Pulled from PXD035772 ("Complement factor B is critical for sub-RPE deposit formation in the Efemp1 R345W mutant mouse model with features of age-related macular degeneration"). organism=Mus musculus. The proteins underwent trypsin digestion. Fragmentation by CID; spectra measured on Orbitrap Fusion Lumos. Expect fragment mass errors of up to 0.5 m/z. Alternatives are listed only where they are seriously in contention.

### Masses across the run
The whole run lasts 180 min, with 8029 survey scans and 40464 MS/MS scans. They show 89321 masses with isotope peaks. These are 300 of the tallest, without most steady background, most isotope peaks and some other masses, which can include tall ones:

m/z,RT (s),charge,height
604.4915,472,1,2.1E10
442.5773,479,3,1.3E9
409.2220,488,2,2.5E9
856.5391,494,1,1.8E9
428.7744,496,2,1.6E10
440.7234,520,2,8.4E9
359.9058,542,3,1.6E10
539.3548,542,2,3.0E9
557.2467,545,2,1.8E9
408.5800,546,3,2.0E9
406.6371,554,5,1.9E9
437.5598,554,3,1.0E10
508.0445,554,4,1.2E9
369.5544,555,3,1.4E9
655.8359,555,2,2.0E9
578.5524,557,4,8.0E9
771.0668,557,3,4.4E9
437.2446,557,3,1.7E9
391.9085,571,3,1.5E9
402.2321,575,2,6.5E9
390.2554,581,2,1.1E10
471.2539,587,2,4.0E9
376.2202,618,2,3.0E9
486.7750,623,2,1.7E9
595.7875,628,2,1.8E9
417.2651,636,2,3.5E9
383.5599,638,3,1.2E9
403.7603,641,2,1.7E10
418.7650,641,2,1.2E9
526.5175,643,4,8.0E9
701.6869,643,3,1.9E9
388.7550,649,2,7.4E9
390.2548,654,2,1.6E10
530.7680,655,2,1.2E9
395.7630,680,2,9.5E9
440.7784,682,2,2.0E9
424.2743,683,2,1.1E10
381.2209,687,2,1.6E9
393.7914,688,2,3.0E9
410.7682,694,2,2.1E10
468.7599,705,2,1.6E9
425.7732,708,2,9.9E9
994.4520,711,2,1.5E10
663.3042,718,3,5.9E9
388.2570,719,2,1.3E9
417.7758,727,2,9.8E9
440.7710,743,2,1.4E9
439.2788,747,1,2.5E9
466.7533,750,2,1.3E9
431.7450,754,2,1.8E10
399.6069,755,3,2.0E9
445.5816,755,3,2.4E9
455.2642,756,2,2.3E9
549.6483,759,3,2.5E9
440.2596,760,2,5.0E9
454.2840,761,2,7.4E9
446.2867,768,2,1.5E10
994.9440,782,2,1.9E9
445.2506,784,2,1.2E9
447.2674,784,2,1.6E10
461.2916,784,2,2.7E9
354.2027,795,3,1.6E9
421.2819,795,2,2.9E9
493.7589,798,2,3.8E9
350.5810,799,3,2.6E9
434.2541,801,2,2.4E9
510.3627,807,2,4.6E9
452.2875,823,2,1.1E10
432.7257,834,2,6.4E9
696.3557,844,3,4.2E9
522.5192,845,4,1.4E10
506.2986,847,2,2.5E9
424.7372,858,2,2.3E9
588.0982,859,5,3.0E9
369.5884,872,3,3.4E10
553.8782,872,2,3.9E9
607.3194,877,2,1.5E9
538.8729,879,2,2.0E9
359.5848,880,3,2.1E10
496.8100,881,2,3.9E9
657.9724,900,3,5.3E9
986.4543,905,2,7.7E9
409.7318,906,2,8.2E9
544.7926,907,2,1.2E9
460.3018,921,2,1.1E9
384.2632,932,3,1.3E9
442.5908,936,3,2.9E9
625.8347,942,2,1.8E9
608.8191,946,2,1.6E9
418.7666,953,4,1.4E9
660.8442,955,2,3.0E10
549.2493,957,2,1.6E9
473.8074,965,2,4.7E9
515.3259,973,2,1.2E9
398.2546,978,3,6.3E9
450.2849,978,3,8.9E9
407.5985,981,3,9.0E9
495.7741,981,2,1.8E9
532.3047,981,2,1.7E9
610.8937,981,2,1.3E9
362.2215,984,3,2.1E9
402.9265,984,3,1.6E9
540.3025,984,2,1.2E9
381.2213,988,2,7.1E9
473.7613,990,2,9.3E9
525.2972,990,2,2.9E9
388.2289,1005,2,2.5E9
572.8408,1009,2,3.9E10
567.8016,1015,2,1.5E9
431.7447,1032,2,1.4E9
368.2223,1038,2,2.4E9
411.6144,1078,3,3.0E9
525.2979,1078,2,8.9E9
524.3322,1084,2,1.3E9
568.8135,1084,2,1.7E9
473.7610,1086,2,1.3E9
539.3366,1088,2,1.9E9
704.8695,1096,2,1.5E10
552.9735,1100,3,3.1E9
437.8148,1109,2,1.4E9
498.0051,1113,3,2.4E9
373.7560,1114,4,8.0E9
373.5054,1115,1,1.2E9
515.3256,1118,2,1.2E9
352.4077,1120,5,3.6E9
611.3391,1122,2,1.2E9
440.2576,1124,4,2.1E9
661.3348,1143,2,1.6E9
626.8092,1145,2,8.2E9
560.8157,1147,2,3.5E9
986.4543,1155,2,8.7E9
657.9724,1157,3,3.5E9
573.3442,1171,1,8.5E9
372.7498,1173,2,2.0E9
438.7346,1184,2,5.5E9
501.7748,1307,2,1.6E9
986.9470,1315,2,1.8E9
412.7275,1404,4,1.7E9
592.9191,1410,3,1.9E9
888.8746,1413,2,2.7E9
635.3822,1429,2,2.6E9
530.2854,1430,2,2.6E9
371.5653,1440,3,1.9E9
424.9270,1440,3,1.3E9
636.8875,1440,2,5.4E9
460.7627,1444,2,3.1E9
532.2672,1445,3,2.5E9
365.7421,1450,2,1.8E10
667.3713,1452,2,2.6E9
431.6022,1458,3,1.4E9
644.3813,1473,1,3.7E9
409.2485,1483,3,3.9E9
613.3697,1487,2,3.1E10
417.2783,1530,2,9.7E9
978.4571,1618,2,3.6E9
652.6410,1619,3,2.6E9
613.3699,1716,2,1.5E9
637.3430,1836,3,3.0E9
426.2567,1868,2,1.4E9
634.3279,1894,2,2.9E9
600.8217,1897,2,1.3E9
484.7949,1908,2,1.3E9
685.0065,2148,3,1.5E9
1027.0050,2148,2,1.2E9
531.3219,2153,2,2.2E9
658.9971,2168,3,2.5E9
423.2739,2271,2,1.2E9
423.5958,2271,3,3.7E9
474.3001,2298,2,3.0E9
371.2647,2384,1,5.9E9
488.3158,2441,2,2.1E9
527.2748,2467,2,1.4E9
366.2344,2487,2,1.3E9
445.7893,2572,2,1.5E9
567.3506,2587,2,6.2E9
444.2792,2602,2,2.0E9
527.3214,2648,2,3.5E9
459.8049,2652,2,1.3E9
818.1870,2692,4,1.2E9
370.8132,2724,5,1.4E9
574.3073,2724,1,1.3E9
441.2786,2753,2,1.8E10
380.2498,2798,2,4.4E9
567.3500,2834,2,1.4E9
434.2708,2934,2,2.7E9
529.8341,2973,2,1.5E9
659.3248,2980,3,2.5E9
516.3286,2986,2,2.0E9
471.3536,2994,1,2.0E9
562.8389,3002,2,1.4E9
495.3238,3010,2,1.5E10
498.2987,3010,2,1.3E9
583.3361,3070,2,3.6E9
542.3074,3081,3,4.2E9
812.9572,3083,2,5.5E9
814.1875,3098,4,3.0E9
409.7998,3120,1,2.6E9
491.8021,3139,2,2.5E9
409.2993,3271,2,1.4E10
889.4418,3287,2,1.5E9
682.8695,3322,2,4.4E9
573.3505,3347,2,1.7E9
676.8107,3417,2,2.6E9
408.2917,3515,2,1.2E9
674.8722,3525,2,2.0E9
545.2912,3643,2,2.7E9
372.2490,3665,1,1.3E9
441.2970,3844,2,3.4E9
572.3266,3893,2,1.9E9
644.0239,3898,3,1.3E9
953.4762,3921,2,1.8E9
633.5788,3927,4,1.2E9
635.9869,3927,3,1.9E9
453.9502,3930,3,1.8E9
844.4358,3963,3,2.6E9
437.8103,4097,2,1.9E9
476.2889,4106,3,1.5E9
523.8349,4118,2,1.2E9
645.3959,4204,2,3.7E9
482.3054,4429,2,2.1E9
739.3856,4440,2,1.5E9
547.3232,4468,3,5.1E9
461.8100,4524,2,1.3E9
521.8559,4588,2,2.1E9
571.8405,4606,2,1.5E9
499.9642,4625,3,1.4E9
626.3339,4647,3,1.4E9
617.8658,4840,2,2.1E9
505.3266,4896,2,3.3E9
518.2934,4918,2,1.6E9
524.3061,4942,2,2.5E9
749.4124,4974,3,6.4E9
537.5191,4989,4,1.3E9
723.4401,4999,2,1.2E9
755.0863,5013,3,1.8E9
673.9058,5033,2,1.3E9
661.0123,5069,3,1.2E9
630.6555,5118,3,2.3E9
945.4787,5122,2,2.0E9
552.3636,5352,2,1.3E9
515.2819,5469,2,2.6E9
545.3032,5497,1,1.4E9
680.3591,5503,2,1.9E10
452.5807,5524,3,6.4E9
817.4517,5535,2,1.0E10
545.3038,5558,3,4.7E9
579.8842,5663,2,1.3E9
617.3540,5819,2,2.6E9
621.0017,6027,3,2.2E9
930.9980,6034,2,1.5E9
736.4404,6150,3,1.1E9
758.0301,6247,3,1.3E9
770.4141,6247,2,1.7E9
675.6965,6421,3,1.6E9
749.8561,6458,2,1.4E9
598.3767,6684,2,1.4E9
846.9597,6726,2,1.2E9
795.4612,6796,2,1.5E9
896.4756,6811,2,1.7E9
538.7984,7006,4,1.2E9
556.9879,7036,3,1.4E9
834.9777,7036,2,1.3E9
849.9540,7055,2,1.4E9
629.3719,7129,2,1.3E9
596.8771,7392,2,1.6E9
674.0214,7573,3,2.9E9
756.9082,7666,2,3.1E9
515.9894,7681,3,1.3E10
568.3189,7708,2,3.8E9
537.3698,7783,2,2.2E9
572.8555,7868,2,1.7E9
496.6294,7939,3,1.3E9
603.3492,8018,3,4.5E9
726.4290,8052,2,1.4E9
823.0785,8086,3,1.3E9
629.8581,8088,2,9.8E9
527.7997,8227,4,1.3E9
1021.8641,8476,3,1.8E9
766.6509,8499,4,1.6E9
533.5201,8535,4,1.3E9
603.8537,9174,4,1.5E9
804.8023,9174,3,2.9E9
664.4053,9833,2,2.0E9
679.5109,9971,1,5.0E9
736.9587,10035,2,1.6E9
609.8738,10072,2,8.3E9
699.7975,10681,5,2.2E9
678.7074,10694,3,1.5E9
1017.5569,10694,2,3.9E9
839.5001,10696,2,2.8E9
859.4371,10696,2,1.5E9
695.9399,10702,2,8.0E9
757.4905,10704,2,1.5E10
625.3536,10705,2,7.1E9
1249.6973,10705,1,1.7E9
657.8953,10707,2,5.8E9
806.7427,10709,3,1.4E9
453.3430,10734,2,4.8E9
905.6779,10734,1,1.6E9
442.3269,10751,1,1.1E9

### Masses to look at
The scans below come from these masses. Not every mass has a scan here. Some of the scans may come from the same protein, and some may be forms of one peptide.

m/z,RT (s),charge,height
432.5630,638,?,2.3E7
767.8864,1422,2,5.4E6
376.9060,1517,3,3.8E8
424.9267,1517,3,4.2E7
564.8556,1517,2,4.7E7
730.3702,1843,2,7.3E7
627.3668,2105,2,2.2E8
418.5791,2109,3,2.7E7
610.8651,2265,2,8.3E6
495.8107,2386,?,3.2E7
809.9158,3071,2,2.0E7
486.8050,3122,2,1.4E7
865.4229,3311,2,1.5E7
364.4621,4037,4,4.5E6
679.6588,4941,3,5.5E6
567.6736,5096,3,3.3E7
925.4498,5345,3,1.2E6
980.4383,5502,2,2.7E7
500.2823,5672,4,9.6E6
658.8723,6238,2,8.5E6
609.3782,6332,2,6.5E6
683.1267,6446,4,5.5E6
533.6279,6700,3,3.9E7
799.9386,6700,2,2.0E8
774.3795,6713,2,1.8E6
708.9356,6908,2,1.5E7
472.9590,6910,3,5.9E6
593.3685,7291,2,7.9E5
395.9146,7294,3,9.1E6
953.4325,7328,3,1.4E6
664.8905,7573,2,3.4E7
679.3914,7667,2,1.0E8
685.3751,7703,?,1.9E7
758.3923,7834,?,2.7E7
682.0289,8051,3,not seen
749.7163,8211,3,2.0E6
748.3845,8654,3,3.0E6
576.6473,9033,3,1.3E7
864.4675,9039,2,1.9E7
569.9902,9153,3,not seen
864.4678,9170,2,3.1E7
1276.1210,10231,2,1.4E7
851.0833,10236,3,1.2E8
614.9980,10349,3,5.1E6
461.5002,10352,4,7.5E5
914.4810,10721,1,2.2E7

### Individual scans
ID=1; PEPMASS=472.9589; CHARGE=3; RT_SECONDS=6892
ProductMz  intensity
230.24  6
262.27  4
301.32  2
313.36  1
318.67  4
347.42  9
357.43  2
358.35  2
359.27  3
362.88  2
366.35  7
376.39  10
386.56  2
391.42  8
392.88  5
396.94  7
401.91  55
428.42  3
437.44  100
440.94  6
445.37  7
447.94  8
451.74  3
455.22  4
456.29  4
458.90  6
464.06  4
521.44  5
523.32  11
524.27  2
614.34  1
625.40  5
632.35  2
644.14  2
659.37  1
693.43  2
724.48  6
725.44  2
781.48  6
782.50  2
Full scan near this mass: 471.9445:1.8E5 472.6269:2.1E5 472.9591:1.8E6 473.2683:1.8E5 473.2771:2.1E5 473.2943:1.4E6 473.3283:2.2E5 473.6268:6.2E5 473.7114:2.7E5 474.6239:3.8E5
Peptide: [TMT6plex]-QPGIVGLM[Oxidation]K[TMT6plex] [0.99]
Protein: Thymocyte nuclear protein 1 (Thyn1, Q91YJ3)
Labelled peaks: y2 = 523.32, y1 = 376.39, y4²⁺ = 347.42, b7²⁺ = 447.94, b6²⁺ = 391.42, y5²⁺ = 396.94, b6 = 781.48, b5 = 724.48, b4 = 625.40, y2²⁺ = 262.27, y3²⁺ = 318.67, b2 = 455.22, y1-NH3 = 359.27, y4 = 693.43, b5²⁺ = 362.88, y2+i = 524.27, b6+i = 782.50, b5+i = 725.44

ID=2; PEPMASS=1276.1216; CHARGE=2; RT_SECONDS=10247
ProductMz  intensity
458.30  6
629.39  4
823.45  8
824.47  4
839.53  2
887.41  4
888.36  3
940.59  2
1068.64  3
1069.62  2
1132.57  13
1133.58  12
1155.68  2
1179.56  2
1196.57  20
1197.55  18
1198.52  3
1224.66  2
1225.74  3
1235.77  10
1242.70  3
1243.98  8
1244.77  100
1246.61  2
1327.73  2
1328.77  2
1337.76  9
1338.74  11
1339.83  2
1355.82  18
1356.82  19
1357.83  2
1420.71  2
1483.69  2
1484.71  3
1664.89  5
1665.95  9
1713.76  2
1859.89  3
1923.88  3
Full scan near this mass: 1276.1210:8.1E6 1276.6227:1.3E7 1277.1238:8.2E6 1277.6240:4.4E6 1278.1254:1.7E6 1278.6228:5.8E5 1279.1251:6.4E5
Peptide: [TMT6plex]-LDGNPLTQSSLPPDM[Oxidation]YEC[Carbamidomethyl]LR [0.90]
Protein: Lumican (Lum, P51885)
Labelled peaks: y9 = 1196.57, b11+i = 1356.82, b11 = 1355.82, y9+i = 1197.55, b11-NH3 = 1338.74, b11-H2O = 1337.76, b2 = 458.30, b14 = 1664.89, y6 = 887.41, b4 = 629.39, b10 = 1242.70, b8 = 1068.64, y6+i = 888.36, b10-NH3 = 1225.74, b10-H2O = 1224.66, b9 = 1155.68, y9-NH3 = 1179.56, a11 = 1327.73, b8+i = 1069.62, y12 = 1483.69, b11-NH3+i = 1339.83, b6 = 839.53, b7 = 940.59

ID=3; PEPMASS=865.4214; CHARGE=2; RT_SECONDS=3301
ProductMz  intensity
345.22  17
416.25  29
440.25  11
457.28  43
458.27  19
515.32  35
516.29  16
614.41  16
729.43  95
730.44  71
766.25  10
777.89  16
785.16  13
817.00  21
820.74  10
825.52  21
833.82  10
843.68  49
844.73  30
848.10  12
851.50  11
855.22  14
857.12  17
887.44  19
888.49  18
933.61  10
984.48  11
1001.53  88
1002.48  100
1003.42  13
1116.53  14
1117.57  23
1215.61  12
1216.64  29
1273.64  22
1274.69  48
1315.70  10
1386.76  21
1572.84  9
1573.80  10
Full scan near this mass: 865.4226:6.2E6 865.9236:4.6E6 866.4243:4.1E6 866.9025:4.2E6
Peptide: [TMT6plex]-DAVVDGTPC[Carbamidomethyl]EPGQR [0.99]
Protein: Papilin (Papln, Q9EPX2)
Labelled peaks: b5 = 729.43, y9 = 1001.53, y4 = 457.28, b3 = 515.32, b2 = 416.25, b10 = 1273.64, b7 = 887.44, b1 = 345.22, b4 = 614.41, b3+i = 516.29, y10 = 1116.53, y11 = 1215.61, y4-NH3 = 440.25, b8 or y9-NH3 = 984.48

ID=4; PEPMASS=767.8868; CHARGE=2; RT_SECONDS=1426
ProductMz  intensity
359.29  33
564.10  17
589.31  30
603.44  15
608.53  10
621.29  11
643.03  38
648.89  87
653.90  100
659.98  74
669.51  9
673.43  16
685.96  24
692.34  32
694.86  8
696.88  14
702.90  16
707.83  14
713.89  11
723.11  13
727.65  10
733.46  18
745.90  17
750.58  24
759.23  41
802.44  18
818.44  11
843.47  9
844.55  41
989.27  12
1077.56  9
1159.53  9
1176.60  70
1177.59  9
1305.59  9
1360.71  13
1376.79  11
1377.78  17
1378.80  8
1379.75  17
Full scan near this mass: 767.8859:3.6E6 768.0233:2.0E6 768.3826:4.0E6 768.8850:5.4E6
Peptide: [TMT6plex]-NNSQETASDIAR [0.90]
Protein: Ankyrin repeat domain-containing protein 49 (Ankrd49, Q8VE42)
Labelled peaks: b9 = 1176.60, precursor-H2O²⁺ = 759.23, y3 = 359.29, b5 = 802.44, y7 = 733.46, b4 = 673.43, b11 = 1360.71, b9-NH3 = 1159.53, b9+i = 1177.59, y10 = 1077.56

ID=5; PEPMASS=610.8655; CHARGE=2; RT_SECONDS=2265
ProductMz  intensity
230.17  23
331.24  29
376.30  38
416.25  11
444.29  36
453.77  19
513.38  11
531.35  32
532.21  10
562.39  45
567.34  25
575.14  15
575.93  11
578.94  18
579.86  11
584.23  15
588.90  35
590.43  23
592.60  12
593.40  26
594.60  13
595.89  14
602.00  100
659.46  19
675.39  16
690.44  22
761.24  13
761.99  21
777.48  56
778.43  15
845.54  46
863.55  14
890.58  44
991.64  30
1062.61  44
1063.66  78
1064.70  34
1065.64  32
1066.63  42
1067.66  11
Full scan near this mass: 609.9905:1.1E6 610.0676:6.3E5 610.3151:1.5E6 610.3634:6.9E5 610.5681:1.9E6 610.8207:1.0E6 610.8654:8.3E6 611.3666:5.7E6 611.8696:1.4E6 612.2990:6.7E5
Peptide: [TMT6plex]-TLSQGEK[TMT6plex] [0.95]
Protein: Pleckstrin homology domain-containing family A member 7 (Plekha7, Q3UIL6)
Labelled peaks: precursor-H2O²⁺ = 602.00, y5 = 777.48, b6 = 845.54, y3 = 562.39, y6 = 890.58, y1 = 376.30, b2 = 444.29, b3 = 531.35, b1 = 331.24, y4 = 690.44, b4 = 659.46, y5+i = 778.43, a2 = 416.25, b3-H2O = 513.38, b3+i = 532.21

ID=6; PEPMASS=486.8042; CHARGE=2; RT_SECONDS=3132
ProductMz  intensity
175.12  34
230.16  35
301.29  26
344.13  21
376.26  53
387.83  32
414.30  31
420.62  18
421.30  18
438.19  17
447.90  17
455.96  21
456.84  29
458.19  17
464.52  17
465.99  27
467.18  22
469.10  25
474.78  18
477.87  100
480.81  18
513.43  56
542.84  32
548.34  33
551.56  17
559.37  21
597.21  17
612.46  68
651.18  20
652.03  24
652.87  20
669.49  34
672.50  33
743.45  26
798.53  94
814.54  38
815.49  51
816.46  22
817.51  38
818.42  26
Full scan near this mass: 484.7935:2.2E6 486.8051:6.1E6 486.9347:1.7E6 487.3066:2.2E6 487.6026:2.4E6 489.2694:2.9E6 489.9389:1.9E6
Peptide: [TMT6plex]-AIVVGER [0.98]
Protein: Retinol-binding protein 3 (Rbp3, P49194)
Labelled peaks: precursor-H2O²⁺ = 477.87, b6 = 798.53, b4 = 612.46, b3 = 513.43, y1 = 175.12, b5 = 669.49, y6 = 672.50, b2 = 414.30, b1 = 301.29, y5 = 559.37, y3-NH3 = 344.13

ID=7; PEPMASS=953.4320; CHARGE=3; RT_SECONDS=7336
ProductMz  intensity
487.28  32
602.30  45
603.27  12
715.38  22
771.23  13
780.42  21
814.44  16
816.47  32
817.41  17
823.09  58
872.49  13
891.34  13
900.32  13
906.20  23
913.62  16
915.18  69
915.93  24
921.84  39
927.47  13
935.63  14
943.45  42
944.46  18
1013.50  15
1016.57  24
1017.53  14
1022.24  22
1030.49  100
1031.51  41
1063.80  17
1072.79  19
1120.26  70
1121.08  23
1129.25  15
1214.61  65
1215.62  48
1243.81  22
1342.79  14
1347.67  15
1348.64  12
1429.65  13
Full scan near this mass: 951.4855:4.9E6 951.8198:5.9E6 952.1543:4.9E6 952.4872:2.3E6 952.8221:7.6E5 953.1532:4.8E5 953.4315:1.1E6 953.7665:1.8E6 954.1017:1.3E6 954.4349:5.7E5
Peptide: [TMT6plex]-SSC[Carbamidomethyl]SEYSPSPSLDSEAETLDGGPTR [0.90]
Protein: Protein bassoon (Bsn, O88737)
Labelled peaks: b7 = 1030.49, b19-H2O²⁺ = 1120.26, y18²⁺ = 915.18, b9 = 1214.61, y16²⁺ = 823.09, b9+i = 1215.62, y6 = 602.30, b6 = 943.45, b7+i = 1031.51, b15²⁺ = 921.84, y5 = 487.28, y8 = 816.47, y10 = 1016.57, y18-H2O²⁺ = 906.20, b17²⁺ = 1022.24, y7 = 715.38, b22²⁺ = 1243.81, b5 = 780.42, b18²⁺ = 1072.79, b6+i = 944.46, y8+i = 817.41, y13 = 1347.67, b19²⁺ = 1129.25, y10+i = 1017.53, b24²⁺ = 1342.79, y9-H2O = 927.47, y13+i = 1348.64, y6+i = 603.27

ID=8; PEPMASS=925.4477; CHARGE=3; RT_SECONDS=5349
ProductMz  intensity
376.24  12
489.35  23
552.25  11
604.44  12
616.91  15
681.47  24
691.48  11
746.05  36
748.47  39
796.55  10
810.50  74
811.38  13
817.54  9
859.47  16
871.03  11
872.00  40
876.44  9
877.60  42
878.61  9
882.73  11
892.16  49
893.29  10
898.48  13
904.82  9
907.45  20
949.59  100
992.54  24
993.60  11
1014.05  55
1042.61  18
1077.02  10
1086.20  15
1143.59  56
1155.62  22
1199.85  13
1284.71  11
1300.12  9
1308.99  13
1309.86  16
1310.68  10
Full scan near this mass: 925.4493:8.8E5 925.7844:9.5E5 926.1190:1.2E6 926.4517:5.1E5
Peptide: [TMT6plex]-K[TMT6plex]EEEEEEEEYDEGSN[Deamidated]LK[TMT6plex] [0.99]
Protein: Malectin (Mlec, Q6ZQI3)
Labelled peaks: b11²⁺ = 949.59, b9²⁺ = 810.50, b15²⁺ = 1143.59, b12²⁺ = 1014.05, b10²⁺ = 892.16, y6 = 877.60, y5 = 748.47, b8²⁺ = 746.05, y7 = 992.54, b7²⁺ = 681.47, y2 = 489.35, y8 = 1155.62, b13²⁺ = 1042.61, y6-H2O = 859.47, b14²⁺ = 1086.20, b6²⁺ = 616.91, y1 = 376.24, y3 = 604.44, y4 = 691.48, y9 = 1284.71, b5²⁺ = 552.25, y7+i = 993.60, b14-H2O²⁺ = 1077.02, a3 = 817.54, y6+i = 878.61

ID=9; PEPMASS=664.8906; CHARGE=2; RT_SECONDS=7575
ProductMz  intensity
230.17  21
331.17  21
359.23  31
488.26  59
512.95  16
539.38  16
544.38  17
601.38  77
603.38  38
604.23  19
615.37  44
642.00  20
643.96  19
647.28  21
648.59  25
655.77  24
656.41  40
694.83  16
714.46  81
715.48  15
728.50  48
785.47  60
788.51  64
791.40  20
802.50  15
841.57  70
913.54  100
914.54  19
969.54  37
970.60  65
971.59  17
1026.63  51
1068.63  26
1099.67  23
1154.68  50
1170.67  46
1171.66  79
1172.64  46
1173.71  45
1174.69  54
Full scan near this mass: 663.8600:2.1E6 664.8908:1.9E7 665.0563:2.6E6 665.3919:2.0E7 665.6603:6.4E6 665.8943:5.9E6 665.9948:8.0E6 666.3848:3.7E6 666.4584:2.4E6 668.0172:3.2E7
Peptide: [TMT6plex]-EELLAQIQR [0.99]
Protein: Retinol-binding protein 3 (Rbp3, P49194)
Labelled peaks: b6 = 913.54, b4 = 714.46, b3 = 601.38, y7 = 841.57, y8 = 970.60, b5 = 785.47, b2 = 488.26, b7 = 1026.63, b8 = 1154.68, y6 = 728.50, y5 = 615.37, b1 = 359.23, precursor-H2O²⁺ = 655.77, a1 = 331.17, b6+i = 914.54, y4 = 544.38, y8+i = 971.59, b4+i = 715.48

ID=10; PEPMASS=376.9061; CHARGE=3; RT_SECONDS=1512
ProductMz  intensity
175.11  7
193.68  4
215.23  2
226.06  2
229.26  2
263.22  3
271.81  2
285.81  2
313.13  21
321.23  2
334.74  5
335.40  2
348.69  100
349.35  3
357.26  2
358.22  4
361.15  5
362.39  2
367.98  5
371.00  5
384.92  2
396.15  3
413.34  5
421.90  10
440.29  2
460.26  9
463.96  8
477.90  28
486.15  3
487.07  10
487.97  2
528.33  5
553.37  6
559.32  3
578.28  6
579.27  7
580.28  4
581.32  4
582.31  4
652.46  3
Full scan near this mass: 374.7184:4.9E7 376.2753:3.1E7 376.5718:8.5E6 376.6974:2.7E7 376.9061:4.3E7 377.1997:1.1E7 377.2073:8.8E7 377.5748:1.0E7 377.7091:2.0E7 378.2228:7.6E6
Peptide: [TMT6plex]-RAIVVGER [0.99]
Protein: Retinol-binding protein 3 (Rbp3, P49194)
Labelled peaks: b7²⁺ = 477.90, y4 = 460.26, y1 = 175.11, b3-NH3 = 553.37, y3 = 361.15, b6²⁺ = 413.34, y5 = 559.32, b5²⁺ = 384.92, b2-NH3 = 440.29

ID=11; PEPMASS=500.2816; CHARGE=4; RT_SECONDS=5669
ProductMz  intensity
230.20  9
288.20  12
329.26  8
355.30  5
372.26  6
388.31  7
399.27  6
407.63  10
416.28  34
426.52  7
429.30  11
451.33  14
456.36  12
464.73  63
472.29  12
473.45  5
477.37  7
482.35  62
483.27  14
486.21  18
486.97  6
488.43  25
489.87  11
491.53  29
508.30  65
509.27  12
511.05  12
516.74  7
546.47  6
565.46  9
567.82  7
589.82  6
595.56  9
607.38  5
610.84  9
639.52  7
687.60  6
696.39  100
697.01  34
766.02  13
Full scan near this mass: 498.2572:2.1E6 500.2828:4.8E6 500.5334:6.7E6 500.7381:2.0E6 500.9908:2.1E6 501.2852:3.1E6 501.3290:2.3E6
Peptide: [TMT6plex]-NIRHEVLEGNVGYLR [0.99]
Protein: Retinol-binding protein 3 (Rbp3, P49194)
Labelled peaks: b10²⁺ = 696.39, y4 = 508.30, b10³⁺ = 464.73, y3 = 451.33, y4+i = 509.27, y2 = 288.20, y9²⁺ = 511.05, b6²⁺ = 489.87, a2 = 429.30, b8³⁺ = 407.63, b8²⁺ = 610.84, b9²⁺ = 639.52, y5 = 607.38

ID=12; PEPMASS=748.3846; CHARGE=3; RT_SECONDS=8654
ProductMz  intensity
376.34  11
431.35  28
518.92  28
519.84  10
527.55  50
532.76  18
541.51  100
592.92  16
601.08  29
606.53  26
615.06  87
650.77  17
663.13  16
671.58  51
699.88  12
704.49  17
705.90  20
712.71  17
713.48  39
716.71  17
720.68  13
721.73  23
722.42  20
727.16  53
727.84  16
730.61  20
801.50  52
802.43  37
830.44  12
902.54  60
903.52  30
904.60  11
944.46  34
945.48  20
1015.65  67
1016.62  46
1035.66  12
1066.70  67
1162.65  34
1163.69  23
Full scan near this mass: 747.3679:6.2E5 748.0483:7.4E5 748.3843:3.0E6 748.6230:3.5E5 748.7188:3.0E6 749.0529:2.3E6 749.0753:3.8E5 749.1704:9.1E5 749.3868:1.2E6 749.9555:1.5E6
Peptide: [TMT6plex]-DGWNQNHFITPVSTLER [0.90]
Protein: Plakophilin-4 (Pkp4, Q68FH0)
Labelled peaks: b7²⁺ = 541.51, b8²⁺ = 615.06, y9 = 1015.65, y8 = 902.54, y7 = 801.50, b9²⁺ = 671.58, y9+i = 1016.62, b6 = 944.46, y10 = 1162.65, y8+i = 903.52, b10²⁺ = 721.73, y10+i = 1163.69, b6+i = 945.48, y6 = 704.49, y11²⁺ = 650.77, b5 = 830.44

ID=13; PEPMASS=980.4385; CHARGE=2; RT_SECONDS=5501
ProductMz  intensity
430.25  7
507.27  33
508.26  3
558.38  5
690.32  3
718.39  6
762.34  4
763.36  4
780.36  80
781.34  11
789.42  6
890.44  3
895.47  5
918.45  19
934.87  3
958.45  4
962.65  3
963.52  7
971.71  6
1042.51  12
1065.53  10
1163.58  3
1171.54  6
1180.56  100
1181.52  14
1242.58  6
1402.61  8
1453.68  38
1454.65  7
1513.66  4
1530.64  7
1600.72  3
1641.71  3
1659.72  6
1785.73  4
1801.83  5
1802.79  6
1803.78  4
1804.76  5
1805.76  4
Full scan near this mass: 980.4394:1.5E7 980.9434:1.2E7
Peptide: [TMT6plex]-AEQC[Carbamidomethyl]AEFDGTDFQGR [0.99]
Protein: Papilin (Papln, Q9EPX2)
Labelled peaks: b8 = 1180.56, y7 = 780.36, b11 = 1453.68, y4 = 507.27, b6 = 918.45, b8+i = 1181.52, y9 = 1042.51, y7+i = 781.34, b7 = 1065.53, y12 = 1402.61, b11+i = 1454.65, b2 = 430.25, y13 = 1530.64, b4 = 718.39, y11 = 1242.58, y14 = 1659.72, precursor-H2O²⁺ = 971.71, b5 = 789.42, y10 = 1171.54, b3 = 558.38, y8 = 895.47, y13-NH3 = 1513.66, y7-NH3 = 763.36, b14 = 1785.73, y7-H2O = 762.34, a4 = 690.32, b12 = 1600.72, y4+i = 508.26, b8-NH3 = 1163.58, a6 = 890.44, y14-H2O = 1641.71

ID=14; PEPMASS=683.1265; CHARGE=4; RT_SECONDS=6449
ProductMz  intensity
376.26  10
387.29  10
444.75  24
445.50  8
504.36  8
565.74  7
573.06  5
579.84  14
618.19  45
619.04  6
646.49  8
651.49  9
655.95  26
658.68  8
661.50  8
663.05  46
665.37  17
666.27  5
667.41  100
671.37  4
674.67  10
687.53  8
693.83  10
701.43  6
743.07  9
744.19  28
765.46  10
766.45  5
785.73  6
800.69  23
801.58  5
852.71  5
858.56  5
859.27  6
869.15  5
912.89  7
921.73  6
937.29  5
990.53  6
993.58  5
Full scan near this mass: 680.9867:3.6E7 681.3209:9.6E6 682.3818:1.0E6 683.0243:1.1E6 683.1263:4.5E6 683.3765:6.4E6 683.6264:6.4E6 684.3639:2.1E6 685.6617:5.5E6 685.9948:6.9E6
Peptide: [TMT6plex]-AK[TMT6plex]DDQQTQLIHDLNM[Oxidation]QK[TMT6plex] [0.99]
Protein: Myosin, heavy polypeptide 13, skeletal muscle (Myh13, B1AR69)
Labelled peaks: b12³⁺ = 618.19, b9²⁺ = 744.19, b13³⁺ = 655.95, b4²⁺ = 444.75, b10²⁺ = 800.69, b11³⁺ = 579.84, y1 = 376.26, b14³⁺ = 693.83, y4 = 765.46, b3²⁺ = 387.29, y10²⁺ or b15³⁺ = 743.07, y3 = 651.49, b8²⁺ = 687.53, y2 = 504.36, b2 = 658.68, y13²⁺ = 921.73, b11²⁺ = 869.15, b6²⁺ = 573.06, y6 = 993.58, y4+i = 766.45

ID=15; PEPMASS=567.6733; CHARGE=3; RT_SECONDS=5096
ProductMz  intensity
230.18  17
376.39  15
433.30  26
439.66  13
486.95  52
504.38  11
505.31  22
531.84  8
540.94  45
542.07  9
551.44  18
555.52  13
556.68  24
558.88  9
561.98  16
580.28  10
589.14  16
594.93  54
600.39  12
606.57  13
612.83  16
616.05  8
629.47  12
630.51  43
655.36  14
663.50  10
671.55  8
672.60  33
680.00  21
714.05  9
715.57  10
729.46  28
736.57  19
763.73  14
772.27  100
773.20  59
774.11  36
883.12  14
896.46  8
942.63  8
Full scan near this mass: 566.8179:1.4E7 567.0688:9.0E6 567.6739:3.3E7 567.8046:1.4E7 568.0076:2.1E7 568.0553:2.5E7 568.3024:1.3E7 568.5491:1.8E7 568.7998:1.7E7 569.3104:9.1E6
Peptide: [TMT6plex]-LQEEVNINRK[TMT6plex] [0.99]
Protein: Septin-9 (Septin9, Q80UG5)
Labelled peaks: y6²⁺ = 486.95, b4 = 729.46, y9²⁺ = 680.00, y7²⁺ = 551.44, precursor-H2O³⁺ = 561.98, y1 = 376.39, b3 = 600.39, y3-NH3 = 629.47, b9²⁺ = 663.50, b6 = 942.63, y8²⁺ = 616.05

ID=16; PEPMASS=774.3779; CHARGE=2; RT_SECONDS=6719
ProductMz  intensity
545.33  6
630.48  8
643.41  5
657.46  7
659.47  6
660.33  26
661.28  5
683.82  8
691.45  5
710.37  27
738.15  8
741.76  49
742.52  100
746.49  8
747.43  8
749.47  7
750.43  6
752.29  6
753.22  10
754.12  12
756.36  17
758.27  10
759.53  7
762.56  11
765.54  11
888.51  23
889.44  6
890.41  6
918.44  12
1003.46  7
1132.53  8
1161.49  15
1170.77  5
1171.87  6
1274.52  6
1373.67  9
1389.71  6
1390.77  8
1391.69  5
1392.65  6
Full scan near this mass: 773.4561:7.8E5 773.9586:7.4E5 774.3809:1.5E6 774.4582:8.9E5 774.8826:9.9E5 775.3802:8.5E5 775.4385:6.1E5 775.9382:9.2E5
Peptide: [TMT6plex]-WEDEENEIVR [0.99]
Protein: Alpha-catulin (Ctnnal1, O88327)
Labelled peaks: b3 = 660.33, y7 = 888.51, b7 = 1161.49, b5 = 918.44, precursor-H2O²⁺ = 765.54, b9 = 1373.67, y5 = 630.48, y9 = 1132.53, y8 = 1003.46, y6 = 759.53, y7+i = 889.44, b8 = 1274.52, b2 = 545.33, b3+i = 661.28

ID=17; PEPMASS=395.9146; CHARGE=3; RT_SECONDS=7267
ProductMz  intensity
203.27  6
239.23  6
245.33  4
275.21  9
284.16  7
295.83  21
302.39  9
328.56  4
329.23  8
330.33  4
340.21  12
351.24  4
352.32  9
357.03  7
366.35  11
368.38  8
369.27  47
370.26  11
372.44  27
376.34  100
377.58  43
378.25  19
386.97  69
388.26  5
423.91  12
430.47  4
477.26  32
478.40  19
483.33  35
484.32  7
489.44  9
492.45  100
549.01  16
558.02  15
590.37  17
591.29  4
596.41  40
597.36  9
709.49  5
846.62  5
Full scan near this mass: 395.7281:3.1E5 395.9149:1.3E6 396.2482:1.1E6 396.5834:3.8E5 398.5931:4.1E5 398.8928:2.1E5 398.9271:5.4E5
Peptide: [TMT6plex]-VPGLLHHLA [0.99]
Protein: Retinol-binding protein 3 (Rbp3, P49194)
Labelled peaks: b7²⁺ = 492.45, b4 = 596.41, b3 = 483.33, y4 = 477.26, y5²⁺ = 295.83, y5 = 590.37, b8²⁺ = 549.01, y3 = 340.21, b6²⁺ = 423.91, b8³⁺ = 366.35, y6²⁺ = 352.32, b4+i = 597.36, b1 = 329.23, b3+i = 484.32, y4²⁺ = 239.23, y2 = 203.27, b6 = 846.62, b5 = 709.49, y5+i = 591.29

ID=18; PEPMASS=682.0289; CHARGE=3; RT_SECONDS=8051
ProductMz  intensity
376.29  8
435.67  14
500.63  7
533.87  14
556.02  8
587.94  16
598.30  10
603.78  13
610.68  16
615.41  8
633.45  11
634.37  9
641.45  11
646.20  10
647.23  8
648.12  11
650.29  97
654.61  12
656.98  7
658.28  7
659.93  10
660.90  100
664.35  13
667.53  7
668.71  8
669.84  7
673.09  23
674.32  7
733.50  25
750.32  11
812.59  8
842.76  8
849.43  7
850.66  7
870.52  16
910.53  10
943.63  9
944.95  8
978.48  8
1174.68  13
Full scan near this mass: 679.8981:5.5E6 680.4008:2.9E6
Peptide: [TMT6plex]-LAYGVHPVEVAEEVM[Oxidation]R [0.90]
Protein: Dehydrogenase/reductase SDR family member 7C (Dhrs7c, Q8CHS7)
Labelled peaks: b5 = 733.50, b6 = 870.52, y10²⁺ = 587.94, b8²⁺ = 533.87, b6²⁺ = 435.67, y10 = 1174.68, b10²⁺ = 648.12, y6 = 750.32, b9²⁺ = 598.30, y8 = 978.48, b13²⁺ = 812.59, y7 = 849.43

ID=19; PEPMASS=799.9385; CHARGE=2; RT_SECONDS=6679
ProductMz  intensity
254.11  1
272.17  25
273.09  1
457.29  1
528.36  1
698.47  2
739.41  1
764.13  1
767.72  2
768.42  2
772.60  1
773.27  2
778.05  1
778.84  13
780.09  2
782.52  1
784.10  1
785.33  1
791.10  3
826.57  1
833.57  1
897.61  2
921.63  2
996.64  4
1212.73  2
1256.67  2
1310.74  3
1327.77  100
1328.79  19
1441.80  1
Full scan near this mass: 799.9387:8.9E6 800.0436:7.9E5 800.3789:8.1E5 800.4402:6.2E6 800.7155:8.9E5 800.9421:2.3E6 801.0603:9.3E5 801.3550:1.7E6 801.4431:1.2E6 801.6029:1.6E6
Peptide: [TMT6plex]-LNAGLQAVSEDPR [0.99]
Protein: Retinol-binding protein 3 (Rbp3, P49194)
Labelled peaks: b11 = 1327.77, y2 = 272.17, b11+i = 1328.79, b8 = 996.64, precursor-H2O²⁺ = 791.10, b11-NH3 = 1310.74, y12 = 1256.67, b10 = 1212.73, b5 = 698.47, b7 = 897.61, b6 = 826.57, b2 = 457.29, b3 = 528.36

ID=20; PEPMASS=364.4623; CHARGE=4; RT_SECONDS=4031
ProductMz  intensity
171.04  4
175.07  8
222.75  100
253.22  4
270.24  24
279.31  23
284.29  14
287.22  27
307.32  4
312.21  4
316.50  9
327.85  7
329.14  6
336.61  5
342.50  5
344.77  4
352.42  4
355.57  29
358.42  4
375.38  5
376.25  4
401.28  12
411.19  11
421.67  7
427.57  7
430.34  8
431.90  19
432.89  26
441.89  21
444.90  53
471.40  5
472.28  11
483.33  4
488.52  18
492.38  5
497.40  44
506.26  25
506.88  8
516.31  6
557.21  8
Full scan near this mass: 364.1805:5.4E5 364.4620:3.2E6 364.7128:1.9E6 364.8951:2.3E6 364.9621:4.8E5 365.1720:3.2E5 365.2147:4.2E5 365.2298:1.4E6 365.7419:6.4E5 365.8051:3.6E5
Peptide: [TMT6plex]-ISHSLDELRR [0.99]
Protein: Alpha-catulin (Ctnnal1, O88327)
Labelled peaks: y3²⁺ = 222.75, y7²⁺ = 444.90, b7-H2O²⁺ = 497.40, y4²⁺ = 287.22, b6-H2O²⁺ = 432.89, b7²⁺ = 506.26, b6²⁺ = 441.89, b3²⁺ = 284.29, y6²⁺ = 401.28, b2 = 430.34, y9²⁺ = 557.21, y1 = 175.07, y5²⁺ = 344.77

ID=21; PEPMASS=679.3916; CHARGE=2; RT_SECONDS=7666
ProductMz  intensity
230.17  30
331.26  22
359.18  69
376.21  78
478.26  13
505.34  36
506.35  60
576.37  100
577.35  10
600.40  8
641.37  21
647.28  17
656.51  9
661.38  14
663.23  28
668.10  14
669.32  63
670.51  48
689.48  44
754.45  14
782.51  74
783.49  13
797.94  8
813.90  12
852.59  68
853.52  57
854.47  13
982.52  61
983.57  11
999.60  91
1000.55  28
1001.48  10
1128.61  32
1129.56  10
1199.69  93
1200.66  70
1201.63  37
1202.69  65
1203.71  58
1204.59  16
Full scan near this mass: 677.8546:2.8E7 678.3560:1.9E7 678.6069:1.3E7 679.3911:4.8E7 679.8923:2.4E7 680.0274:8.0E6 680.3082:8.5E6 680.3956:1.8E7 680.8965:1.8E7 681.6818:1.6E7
Peptide: [TMT6plex]-EFYIAEK[TMT6plex] [0.99]
Protein: Lipocalin 11 (Lcn11, A2BHR2)
Labelled peaks: y3 = 576.37, y6 = 999.60, y1 = 376.21, b4 = 782.51, b1 = 359.18, y5 = 852.59, b3 = 669.32, b6 = 982.52, b2 = 506.35, y4 = 689.48, y2 = 505.34, y6+i = 1000.55, a1 = 331.26, a3 = 641.37, a4 = 754.45, a2 = 478.26, b4+i = 783.49, b6+i = 983.57, y3+i = 577.35

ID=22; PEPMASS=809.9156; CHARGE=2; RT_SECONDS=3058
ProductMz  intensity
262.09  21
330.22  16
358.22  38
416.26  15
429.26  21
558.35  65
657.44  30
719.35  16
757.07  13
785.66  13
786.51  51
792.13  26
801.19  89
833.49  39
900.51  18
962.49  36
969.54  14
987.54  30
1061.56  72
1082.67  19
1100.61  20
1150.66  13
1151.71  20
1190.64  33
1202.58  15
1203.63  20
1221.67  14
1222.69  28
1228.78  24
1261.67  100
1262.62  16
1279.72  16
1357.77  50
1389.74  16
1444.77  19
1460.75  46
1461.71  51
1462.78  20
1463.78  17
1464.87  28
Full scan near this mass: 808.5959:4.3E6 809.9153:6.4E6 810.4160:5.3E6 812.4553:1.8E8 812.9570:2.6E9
Peptide: [TMT6plex]-QAEVENSIQESR [0.99]
Protein: Myosin, heavy polypeptide 13, skeletal muscle (Myh13, B1AR69)
Labelled peaks: y11 = 1261.67, precursor-H2O²⁺ = 801.19, y9 = 1061.56, b3 = 558.35, b5 = 786.51, b10 = 1357.77, y7 = 833.49, b1 = 358.22, y8 = 962.49, y10 = 1190.64, b4 = 657.44, b7 = 987.54, b9 = 1228.78, y2 = 262.09, b2 = 429.26, b8 = 1100.61, b11 = 1444.77, b8-H2O = 1082.67, b6 = 900.51, a1 = 330.22, y11+i = 1262.62, y6 = 719.35, b7-H2O = 969.54

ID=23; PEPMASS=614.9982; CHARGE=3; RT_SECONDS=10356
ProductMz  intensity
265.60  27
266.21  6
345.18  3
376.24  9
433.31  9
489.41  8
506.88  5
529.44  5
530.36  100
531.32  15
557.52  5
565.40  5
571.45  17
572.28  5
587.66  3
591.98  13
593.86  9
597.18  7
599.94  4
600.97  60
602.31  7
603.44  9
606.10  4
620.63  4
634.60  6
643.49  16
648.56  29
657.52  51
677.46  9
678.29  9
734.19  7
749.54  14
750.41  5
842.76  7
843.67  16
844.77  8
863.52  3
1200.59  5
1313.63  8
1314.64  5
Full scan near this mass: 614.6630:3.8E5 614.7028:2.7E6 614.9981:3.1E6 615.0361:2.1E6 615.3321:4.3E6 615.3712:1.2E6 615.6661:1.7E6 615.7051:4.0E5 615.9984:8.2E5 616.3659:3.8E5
Peptide: [TMT6plex]-YGDLANW[Trp->Kynurenin]M[Oxidation]IPGK[TMT6plex] [0.90]
Protein: Succinyl-CoA:3-ketoacid coenzyme A transferase 1, mitochondrial (Oxct1, Q9D0K2)
Labelled peaks: y3 = 530.36, b8²⁺ = 600.97, b9²⁺ = 657.52, b9-H2O²⁺ = 648.56, y3²⁺ = 265.60, y4 = 643.49, y3+i = 531.32, b5 = 749.54, b8-H2O²⁺ = 591.98, b4 = 678.29, y2 = 433.31, y1 = 376.24, b9 = 1313.63, b3 = 565.40, b5+i = 750.41, b9+i = 1314.64, b8 = 1200.59, b6 = 863.52

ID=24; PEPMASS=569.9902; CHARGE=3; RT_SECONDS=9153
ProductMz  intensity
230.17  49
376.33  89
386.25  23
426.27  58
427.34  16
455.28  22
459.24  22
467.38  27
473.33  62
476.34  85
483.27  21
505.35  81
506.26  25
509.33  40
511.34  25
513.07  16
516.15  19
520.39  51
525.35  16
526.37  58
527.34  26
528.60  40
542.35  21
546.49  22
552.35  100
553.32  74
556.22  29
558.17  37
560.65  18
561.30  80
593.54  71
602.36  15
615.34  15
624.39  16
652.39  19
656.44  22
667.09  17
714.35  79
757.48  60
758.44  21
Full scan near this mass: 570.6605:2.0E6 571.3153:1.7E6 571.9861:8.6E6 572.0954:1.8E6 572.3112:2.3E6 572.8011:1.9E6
Peptide: [TMT6plex]-ILAETPDSFEK[TMT6plex] [0.99]
Protein: Nuclear pore complex protein Nup88 (Nup88, Q8CEC0)
Labelled peaks: y1 = 376.33, y6²⁺ = 476.34, y2 = 505.35, b9-H2O²⁺ = 593.54, b5 = 757.48, b3-H2O = 509.33, y6-H2O²⁺ = 467.38, y2+i = 506.26, b4 = 656.44, b5+i = 758.44, y3 = 652.39, b10²⁺ = 667.09, b9²⁺ = 602.36

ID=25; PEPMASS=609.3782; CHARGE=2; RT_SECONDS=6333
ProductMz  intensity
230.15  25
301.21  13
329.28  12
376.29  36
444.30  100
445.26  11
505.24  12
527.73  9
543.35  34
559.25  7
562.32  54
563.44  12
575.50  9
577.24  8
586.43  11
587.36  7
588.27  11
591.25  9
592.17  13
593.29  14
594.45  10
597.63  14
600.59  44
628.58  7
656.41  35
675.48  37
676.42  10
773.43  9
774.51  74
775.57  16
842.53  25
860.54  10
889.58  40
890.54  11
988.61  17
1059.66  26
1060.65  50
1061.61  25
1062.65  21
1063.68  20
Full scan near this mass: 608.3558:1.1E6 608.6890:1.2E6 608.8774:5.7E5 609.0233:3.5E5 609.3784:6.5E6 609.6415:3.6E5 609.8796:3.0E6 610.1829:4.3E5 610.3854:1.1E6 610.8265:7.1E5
Peptide: [TMT6plex]-VDVIGEK[TMT6plex] [0.99]
Protein: cAMP-dependent protein kinase type II-alpha regulatory subunit (Prkar2a, Q8K1M3)
Labelled peaks: b2 = 444.30, y5 = 774.51, y3 = 562.32, precursor-H2O²⁺ = 600.59, y6 = 889.58, y4 = 675.48, y1 = 376.29, b4 = 656.41, b3 = 543.35, b6 = 842.53, y5+i = 775.57, a1 = 301.21, b1 = 329.28, y2 = 505.24, y3+i = 563.44, y6+i = 890.54, b2+i = 445.26, y4+i = 676.42, a4 = 628.58

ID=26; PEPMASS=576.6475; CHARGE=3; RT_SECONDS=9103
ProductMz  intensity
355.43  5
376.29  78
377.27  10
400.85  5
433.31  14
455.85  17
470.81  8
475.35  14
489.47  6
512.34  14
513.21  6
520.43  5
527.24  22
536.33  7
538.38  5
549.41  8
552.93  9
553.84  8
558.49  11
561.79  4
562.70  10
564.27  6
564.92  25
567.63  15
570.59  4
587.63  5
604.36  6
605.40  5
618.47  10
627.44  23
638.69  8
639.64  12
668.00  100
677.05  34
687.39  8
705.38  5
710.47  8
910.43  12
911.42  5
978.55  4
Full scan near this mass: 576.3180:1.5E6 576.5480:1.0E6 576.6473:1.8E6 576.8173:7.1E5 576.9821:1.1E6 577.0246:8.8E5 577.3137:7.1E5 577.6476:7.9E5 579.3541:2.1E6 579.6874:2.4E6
Peptide: [TMT6plex]-FDAM[Oxidation]AELETVK[TMT6plex] [0.98]
Protein: Retinol-binding protein 3 (Rbp3, P49194)
Labelled peaks: b10-H2O²⁺ = 668.00, y1 = 376.29, b10²⁺ = 677.05, b9²⁺ = 627.44, b6²⁺ = 455.85, y2 = 475.35, b7²⁺ = 512.34, b6 = 910.43, y3-H2O = 558.49, b9-H2O²⁺ = 618.47, b4 = 710.47, y4-H2O = 687.39, y4 = 705.38, y5-H2O²⁺ = 400.85, b6+i = 911.42

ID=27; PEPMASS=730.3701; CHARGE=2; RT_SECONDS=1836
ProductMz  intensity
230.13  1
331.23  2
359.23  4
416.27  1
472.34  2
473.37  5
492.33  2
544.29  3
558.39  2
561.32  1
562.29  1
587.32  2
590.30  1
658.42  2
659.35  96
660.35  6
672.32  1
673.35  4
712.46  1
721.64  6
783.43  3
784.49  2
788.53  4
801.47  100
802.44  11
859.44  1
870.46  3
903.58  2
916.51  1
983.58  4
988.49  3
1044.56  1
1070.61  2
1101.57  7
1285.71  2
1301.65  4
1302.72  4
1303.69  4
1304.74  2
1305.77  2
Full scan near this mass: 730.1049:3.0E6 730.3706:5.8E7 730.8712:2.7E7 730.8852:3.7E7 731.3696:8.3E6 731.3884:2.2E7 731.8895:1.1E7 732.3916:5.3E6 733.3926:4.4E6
Peptide: [TMT6plex]-EGQDPNLSSAGR [0.99]
Protein: Papilin (Papln, Q9EPX2)
Labelled peaks: y8 = 801.47, b4 = 659.35, y8+i = 802.44, y11 = 1101.57, b4+i = 660.35, precursor-H2O²⁺ = 721.64, b1 = 359.23, b7 = 983.58, b3 = 544.29, b6 = 870.46, y8-H2O = 783.43, b11 = 1285.71, b8 = 1070.61, a1 = 331.23, b2 = 416.27

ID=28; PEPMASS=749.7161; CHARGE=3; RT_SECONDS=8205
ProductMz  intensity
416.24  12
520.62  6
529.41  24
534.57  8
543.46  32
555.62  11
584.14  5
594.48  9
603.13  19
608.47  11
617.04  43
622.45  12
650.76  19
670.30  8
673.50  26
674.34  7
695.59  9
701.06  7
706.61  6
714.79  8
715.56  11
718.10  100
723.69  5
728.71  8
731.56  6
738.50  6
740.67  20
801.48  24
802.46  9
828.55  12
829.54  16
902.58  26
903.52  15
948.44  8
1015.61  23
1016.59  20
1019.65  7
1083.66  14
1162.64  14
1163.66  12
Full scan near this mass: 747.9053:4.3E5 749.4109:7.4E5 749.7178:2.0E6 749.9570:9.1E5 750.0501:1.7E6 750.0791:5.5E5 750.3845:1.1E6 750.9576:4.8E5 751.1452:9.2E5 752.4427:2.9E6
Peptide: [TMT6plex]-DGW[Trp->Kynurenin]NQNHFITPVSTLER [0.40]; none of these [0.60]
Protein: Plakophilin-4 (Pkp4, Q68FH0), if the peptide is right
Labelled peaks: b8²⁺ = 617.04, b7²⁺ = 543.46, b9²⁺ = 673.50, y8 = 902.58, y7 = 801.48, y9 = 1015.61, y11²⁺ = 650.76, y8+i = 903.52, y10 = 1162.64, y10+i = 1163.66, y14²⁺ = 828.55, y7+i = 802.46, b6 = 948.44, b10-H2O²⁺ = 714.79, b4 = 706.61, b10²⁺ = 723.69

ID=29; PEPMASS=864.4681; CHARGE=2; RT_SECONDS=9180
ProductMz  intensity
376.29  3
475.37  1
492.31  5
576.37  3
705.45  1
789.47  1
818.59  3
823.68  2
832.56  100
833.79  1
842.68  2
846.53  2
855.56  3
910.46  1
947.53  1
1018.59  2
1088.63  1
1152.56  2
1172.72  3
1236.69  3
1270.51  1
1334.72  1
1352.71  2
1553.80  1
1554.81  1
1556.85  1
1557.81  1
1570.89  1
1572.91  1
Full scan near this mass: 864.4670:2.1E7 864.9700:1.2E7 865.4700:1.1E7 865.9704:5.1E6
The same neutral mass as scan 26, at another charge. Shared peaks include scan 26's b6, y1, y2 and y4.
Peptide: [TMT6plex]-FDAM[Oxidation]AELETVK[TMT6plex] [0.90]
Protein: Retinol-binding protein 3 (Rbp3, P49194)
Labelled peaks: b2 = 492.31, precursor-H2O²⁺ = 855.56, y1 = 376.29, y9 = 1236.69, y3 = 576.37, y5 = 818.59, b8 = 1152.56, b10 = 1352.71, b6 = 910.46, y4 = 705.45, y2 = 475.37

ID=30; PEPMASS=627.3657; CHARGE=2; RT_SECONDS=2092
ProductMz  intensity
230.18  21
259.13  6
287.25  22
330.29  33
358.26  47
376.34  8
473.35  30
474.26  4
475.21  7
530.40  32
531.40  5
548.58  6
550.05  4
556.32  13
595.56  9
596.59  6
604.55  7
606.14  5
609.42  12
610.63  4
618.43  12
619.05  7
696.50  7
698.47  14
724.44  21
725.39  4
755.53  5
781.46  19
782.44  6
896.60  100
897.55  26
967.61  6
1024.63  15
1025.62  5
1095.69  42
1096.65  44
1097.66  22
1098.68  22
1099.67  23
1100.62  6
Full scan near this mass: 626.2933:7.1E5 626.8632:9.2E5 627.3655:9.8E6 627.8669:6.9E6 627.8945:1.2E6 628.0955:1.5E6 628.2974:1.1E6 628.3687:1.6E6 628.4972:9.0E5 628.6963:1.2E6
Peptide: [TMT6plex]-GDPGAPGPK[TMT6plex] [0.98]
Protein: Collagen alpha-1(XXV) chain (Col25a1, Q99MQ5)
Labelled peaks: y1-H2O = 358.26, y3 = 530.40, y2 = 473.35, b1 = 287.25, b6 = 724.44, b7 = 781.46, y5 = 698.47, b4 = 556.32, precursor-H2O²⁺ = 618.43, b5-H2O or y4-H2O = 609.42, y1 = 376.34, a6 = 696.50, y8 = 967.61, a1 = 259.13, b7+i = 782.44, y6 = 755.53, y3+i = 531.40, y2+i = 474.26, b6+i = 725.39

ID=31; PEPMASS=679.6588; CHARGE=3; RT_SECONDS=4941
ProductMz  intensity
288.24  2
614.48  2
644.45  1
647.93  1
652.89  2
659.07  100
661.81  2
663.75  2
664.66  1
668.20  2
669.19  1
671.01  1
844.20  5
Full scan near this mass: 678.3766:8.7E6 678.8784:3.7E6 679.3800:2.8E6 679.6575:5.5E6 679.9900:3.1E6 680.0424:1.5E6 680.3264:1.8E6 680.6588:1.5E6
Peptide: unidentified

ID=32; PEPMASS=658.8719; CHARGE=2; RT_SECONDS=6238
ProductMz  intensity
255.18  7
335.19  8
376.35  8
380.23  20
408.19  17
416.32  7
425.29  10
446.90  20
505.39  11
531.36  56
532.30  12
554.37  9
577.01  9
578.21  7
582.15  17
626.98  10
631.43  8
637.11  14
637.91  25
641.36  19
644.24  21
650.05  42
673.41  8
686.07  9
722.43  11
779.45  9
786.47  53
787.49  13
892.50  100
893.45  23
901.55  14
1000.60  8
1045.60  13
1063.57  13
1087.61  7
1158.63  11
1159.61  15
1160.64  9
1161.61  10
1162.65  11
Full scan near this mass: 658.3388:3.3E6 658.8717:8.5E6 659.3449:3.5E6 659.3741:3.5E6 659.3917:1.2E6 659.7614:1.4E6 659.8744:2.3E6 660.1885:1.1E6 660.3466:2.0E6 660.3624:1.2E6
Peptide: [TMT6plex]-SVDISLGGSPR [0.99]
Protein: Pleckstrin homology domain-containing family A member 7 (Plekha7, Q3UIL6)
Labelled peaks: b3 = 531.36, y8 = 786.47, precursor-H2O²⁺ = 650.05, b7 or y9 = 901.55, b9 = 1045.60, y8+i = 787.49, b3+i = 532.30, y10 = 1000.60, y7 = 673.41, y2-NH3 = 255.18

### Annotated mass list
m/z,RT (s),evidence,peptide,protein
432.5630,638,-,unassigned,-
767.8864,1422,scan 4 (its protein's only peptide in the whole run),[TMT6plex]-NNSQETASDIAR,Ankrd49 (rests on one peptide)
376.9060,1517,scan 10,[TMT6plex]-RAIVVGER,Rbp3
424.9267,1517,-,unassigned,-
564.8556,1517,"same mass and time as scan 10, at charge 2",[TMT6plex]-RAIVVGER,Rbp3
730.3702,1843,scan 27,[TMT6plex]-EGQDPNLSSAGR,Papln
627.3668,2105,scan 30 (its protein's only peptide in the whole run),[TMT6plex]-GDPGAPGPK[TMT6plex],Col25a1 (rests on one peptide)
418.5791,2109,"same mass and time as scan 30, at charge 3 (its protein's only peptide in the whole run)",[TMT6plex]-GDPGAPGPK[TMT6plex],Col25a1 (rests on one peptide)
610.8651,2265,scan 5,[TMT6plex]-TLSQGEK[TMT6plex],Plekha7
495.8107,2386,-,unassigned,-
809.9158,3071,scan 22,[TMT6plex]-QAEVENSIQESR,Myh13
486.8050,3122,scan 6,[TMT6plex]-AIVVGER,Rbp3
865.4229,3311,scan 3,[TMT6plex]-DAVVDGTPC[Carbamidomethyl]EPGQR,Papln
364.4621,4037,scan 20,[TMT6plex]-ISHSLDELRR,Ctnnal1
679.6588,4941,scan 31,unassigned,-
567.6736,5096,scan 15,[TMT6plex]-LQEEVNINRK[TMT6plex],Septin9
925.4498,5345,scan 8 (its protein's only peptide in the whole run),[TMT6plex]-K[TMT6plex]EEEEEEEEYDEGSN[Deamidated]LK[TMT6plex],Mlec (rests on one peptide)
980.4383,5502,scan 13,[TMT6plex]-AEQC[Carbamidomethyl]AEFDGTDFQGR,Papln
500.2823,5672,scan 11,[TMT6plex]-NIRHEVLEGNVGYLR,Rbp3
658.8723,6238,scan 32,[TMT6plex]-SVDISLGGSPR,Plekha7
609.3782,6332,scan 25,[TMT6plex]-VDVIGEK[TMT6plex],Prkar2a
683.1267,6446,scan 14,[TMT6plex]-AK[TMT6plex]DDQQTQLIHDLNM[Oxidation]QK[TMT6plex],Myh13
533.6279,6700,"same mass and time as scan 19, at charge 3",[TMT6plex]-LNAGLQAVSEDPR,Rbp3
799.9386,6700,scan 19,[TMT6plex]-LNAGLQAVSEDPR,Rbp3
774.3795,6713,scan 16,[TMT6plex]-WEDEENEIVR,Ctnnal1
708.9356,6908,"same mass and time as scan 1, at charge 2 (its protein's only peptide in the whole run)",[TMT6plex]-QPGIVGLM[Oxidation]K[TMT6plex],Thyn1 (rests on one peptide)
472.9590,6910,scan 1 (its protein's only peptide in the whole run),[TMT6plex]-QPGIVGLM[Oxidation]K[TMT6plex],Thyn1 (rests on one peptide)
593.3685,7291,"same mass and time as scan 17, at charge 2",[TMT6plex]-VPGLLHHLA,Rbp3
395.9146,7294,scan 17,[TMT6plex]-VPGLLHHLA,Rbp3
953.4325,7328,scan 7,[TMT6plex]-SSC[Carbamidomethyl]SEYSPSPSLDSEAETLDGGPTR,Bsn
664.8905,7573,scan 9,[TMT6plex]-EELLAQIQR,Rbp3
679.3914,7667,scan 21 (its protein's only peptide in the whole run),[TMT6plex]-EFYIAEK[TMT6plex],Lcn11 (rests on one peptide)
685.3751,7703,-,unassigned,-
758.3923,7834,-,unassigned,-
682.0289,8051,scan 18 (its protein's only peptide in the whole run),[TMT6plex]-LAYGVHPVEVAEEVM[Oxidation]R,Dhrs7c (rests on one peptide)
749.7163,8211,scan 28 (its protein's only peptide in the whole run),[TMT6plex]-DGW[Trp->Kynurenin]NQNHFITPVSTLER (only a guess),"Pkp4, if the peptide is right (rests on one peptide)"
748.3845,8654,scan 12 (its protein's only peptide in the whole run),[TMT6plex]-DGWNQNHFITPVSTLER,Pkp4 (rests on one peptide)
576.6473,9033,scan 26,[TMT6plex]-FDAM[Oxidation]AELETVK[TMT6plex],Rbp3
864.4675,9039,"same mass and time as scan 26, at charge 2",[TMT6plex]-FDAM[Oxidation]AELETVK[TMT6plex],Rbp3
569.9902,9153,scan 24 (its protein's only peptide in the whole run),[TMT6plex]-ILAETPDSFEK[TMT6plex],Nup88 (rests on one peptide)
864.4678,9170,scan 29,[TMT6plex]-FDAM[Oxidation]AELETVK[TMT6plex],Rbp3
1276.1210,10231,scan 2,[TMT6plex]-LDGNPLTQSSLPPDM[Oxidation]YEC[Carbamidomethyl]LR,Lum
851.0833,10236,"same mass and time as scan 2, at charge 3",[TMT6plex]-LDGNPLTQSSLPPDM[Oxidation]YEC[Carbamidomethyl]LR,Lum
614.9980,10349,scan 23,[TMT6plex]-YGDLANW[Trp->Kynurenin]M[Oxidation]IPGK[TMT6plex],Oxct1
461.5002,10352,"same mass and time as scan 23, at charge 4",[TMT6plex]-YGDLANW[Trp->Kynurenin]M[Oxidation]IPGK[TMT6plex],Oxct1
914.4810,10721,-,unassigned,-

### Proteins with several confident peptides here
- Scans 3, 13 and 27: 3 peptides of Papilin (Papln, Q9EPX2). These scans cover residues 89-103, 134-147 and 591-602 of its 1280 residues.
- Scans 5 and 32: 2 peptides of Pleckstrin homology domain-containing family A member 7 (Plekha7, Q3UIL6). These scans cover residues 601-611 and 1091-1097 of its 1118 residues.
- Scans 6, 9, 10, 11, 17, 19, 26 and 29: 7 peptides of Retinol-binding protein 3 (Rbp3, P49194). These scans cover residues 111-134, 251-258, 347-355, 372-384 and 746-756 of its 1234 residues.
- Scans 14 and 22: 2 peptides of Myosin, heavy polypeptide 13, skeletal muscle (Myh13, B1AR69). These scans cover residues 1265-1281 and 1742-1753 of its 1938 residues.
- Scans 16 and 20: 2 peptides of Alpha-catulin (Ctnnal1, O88327). These scans cover residues 385-394 and 585-594 of its 731 residues.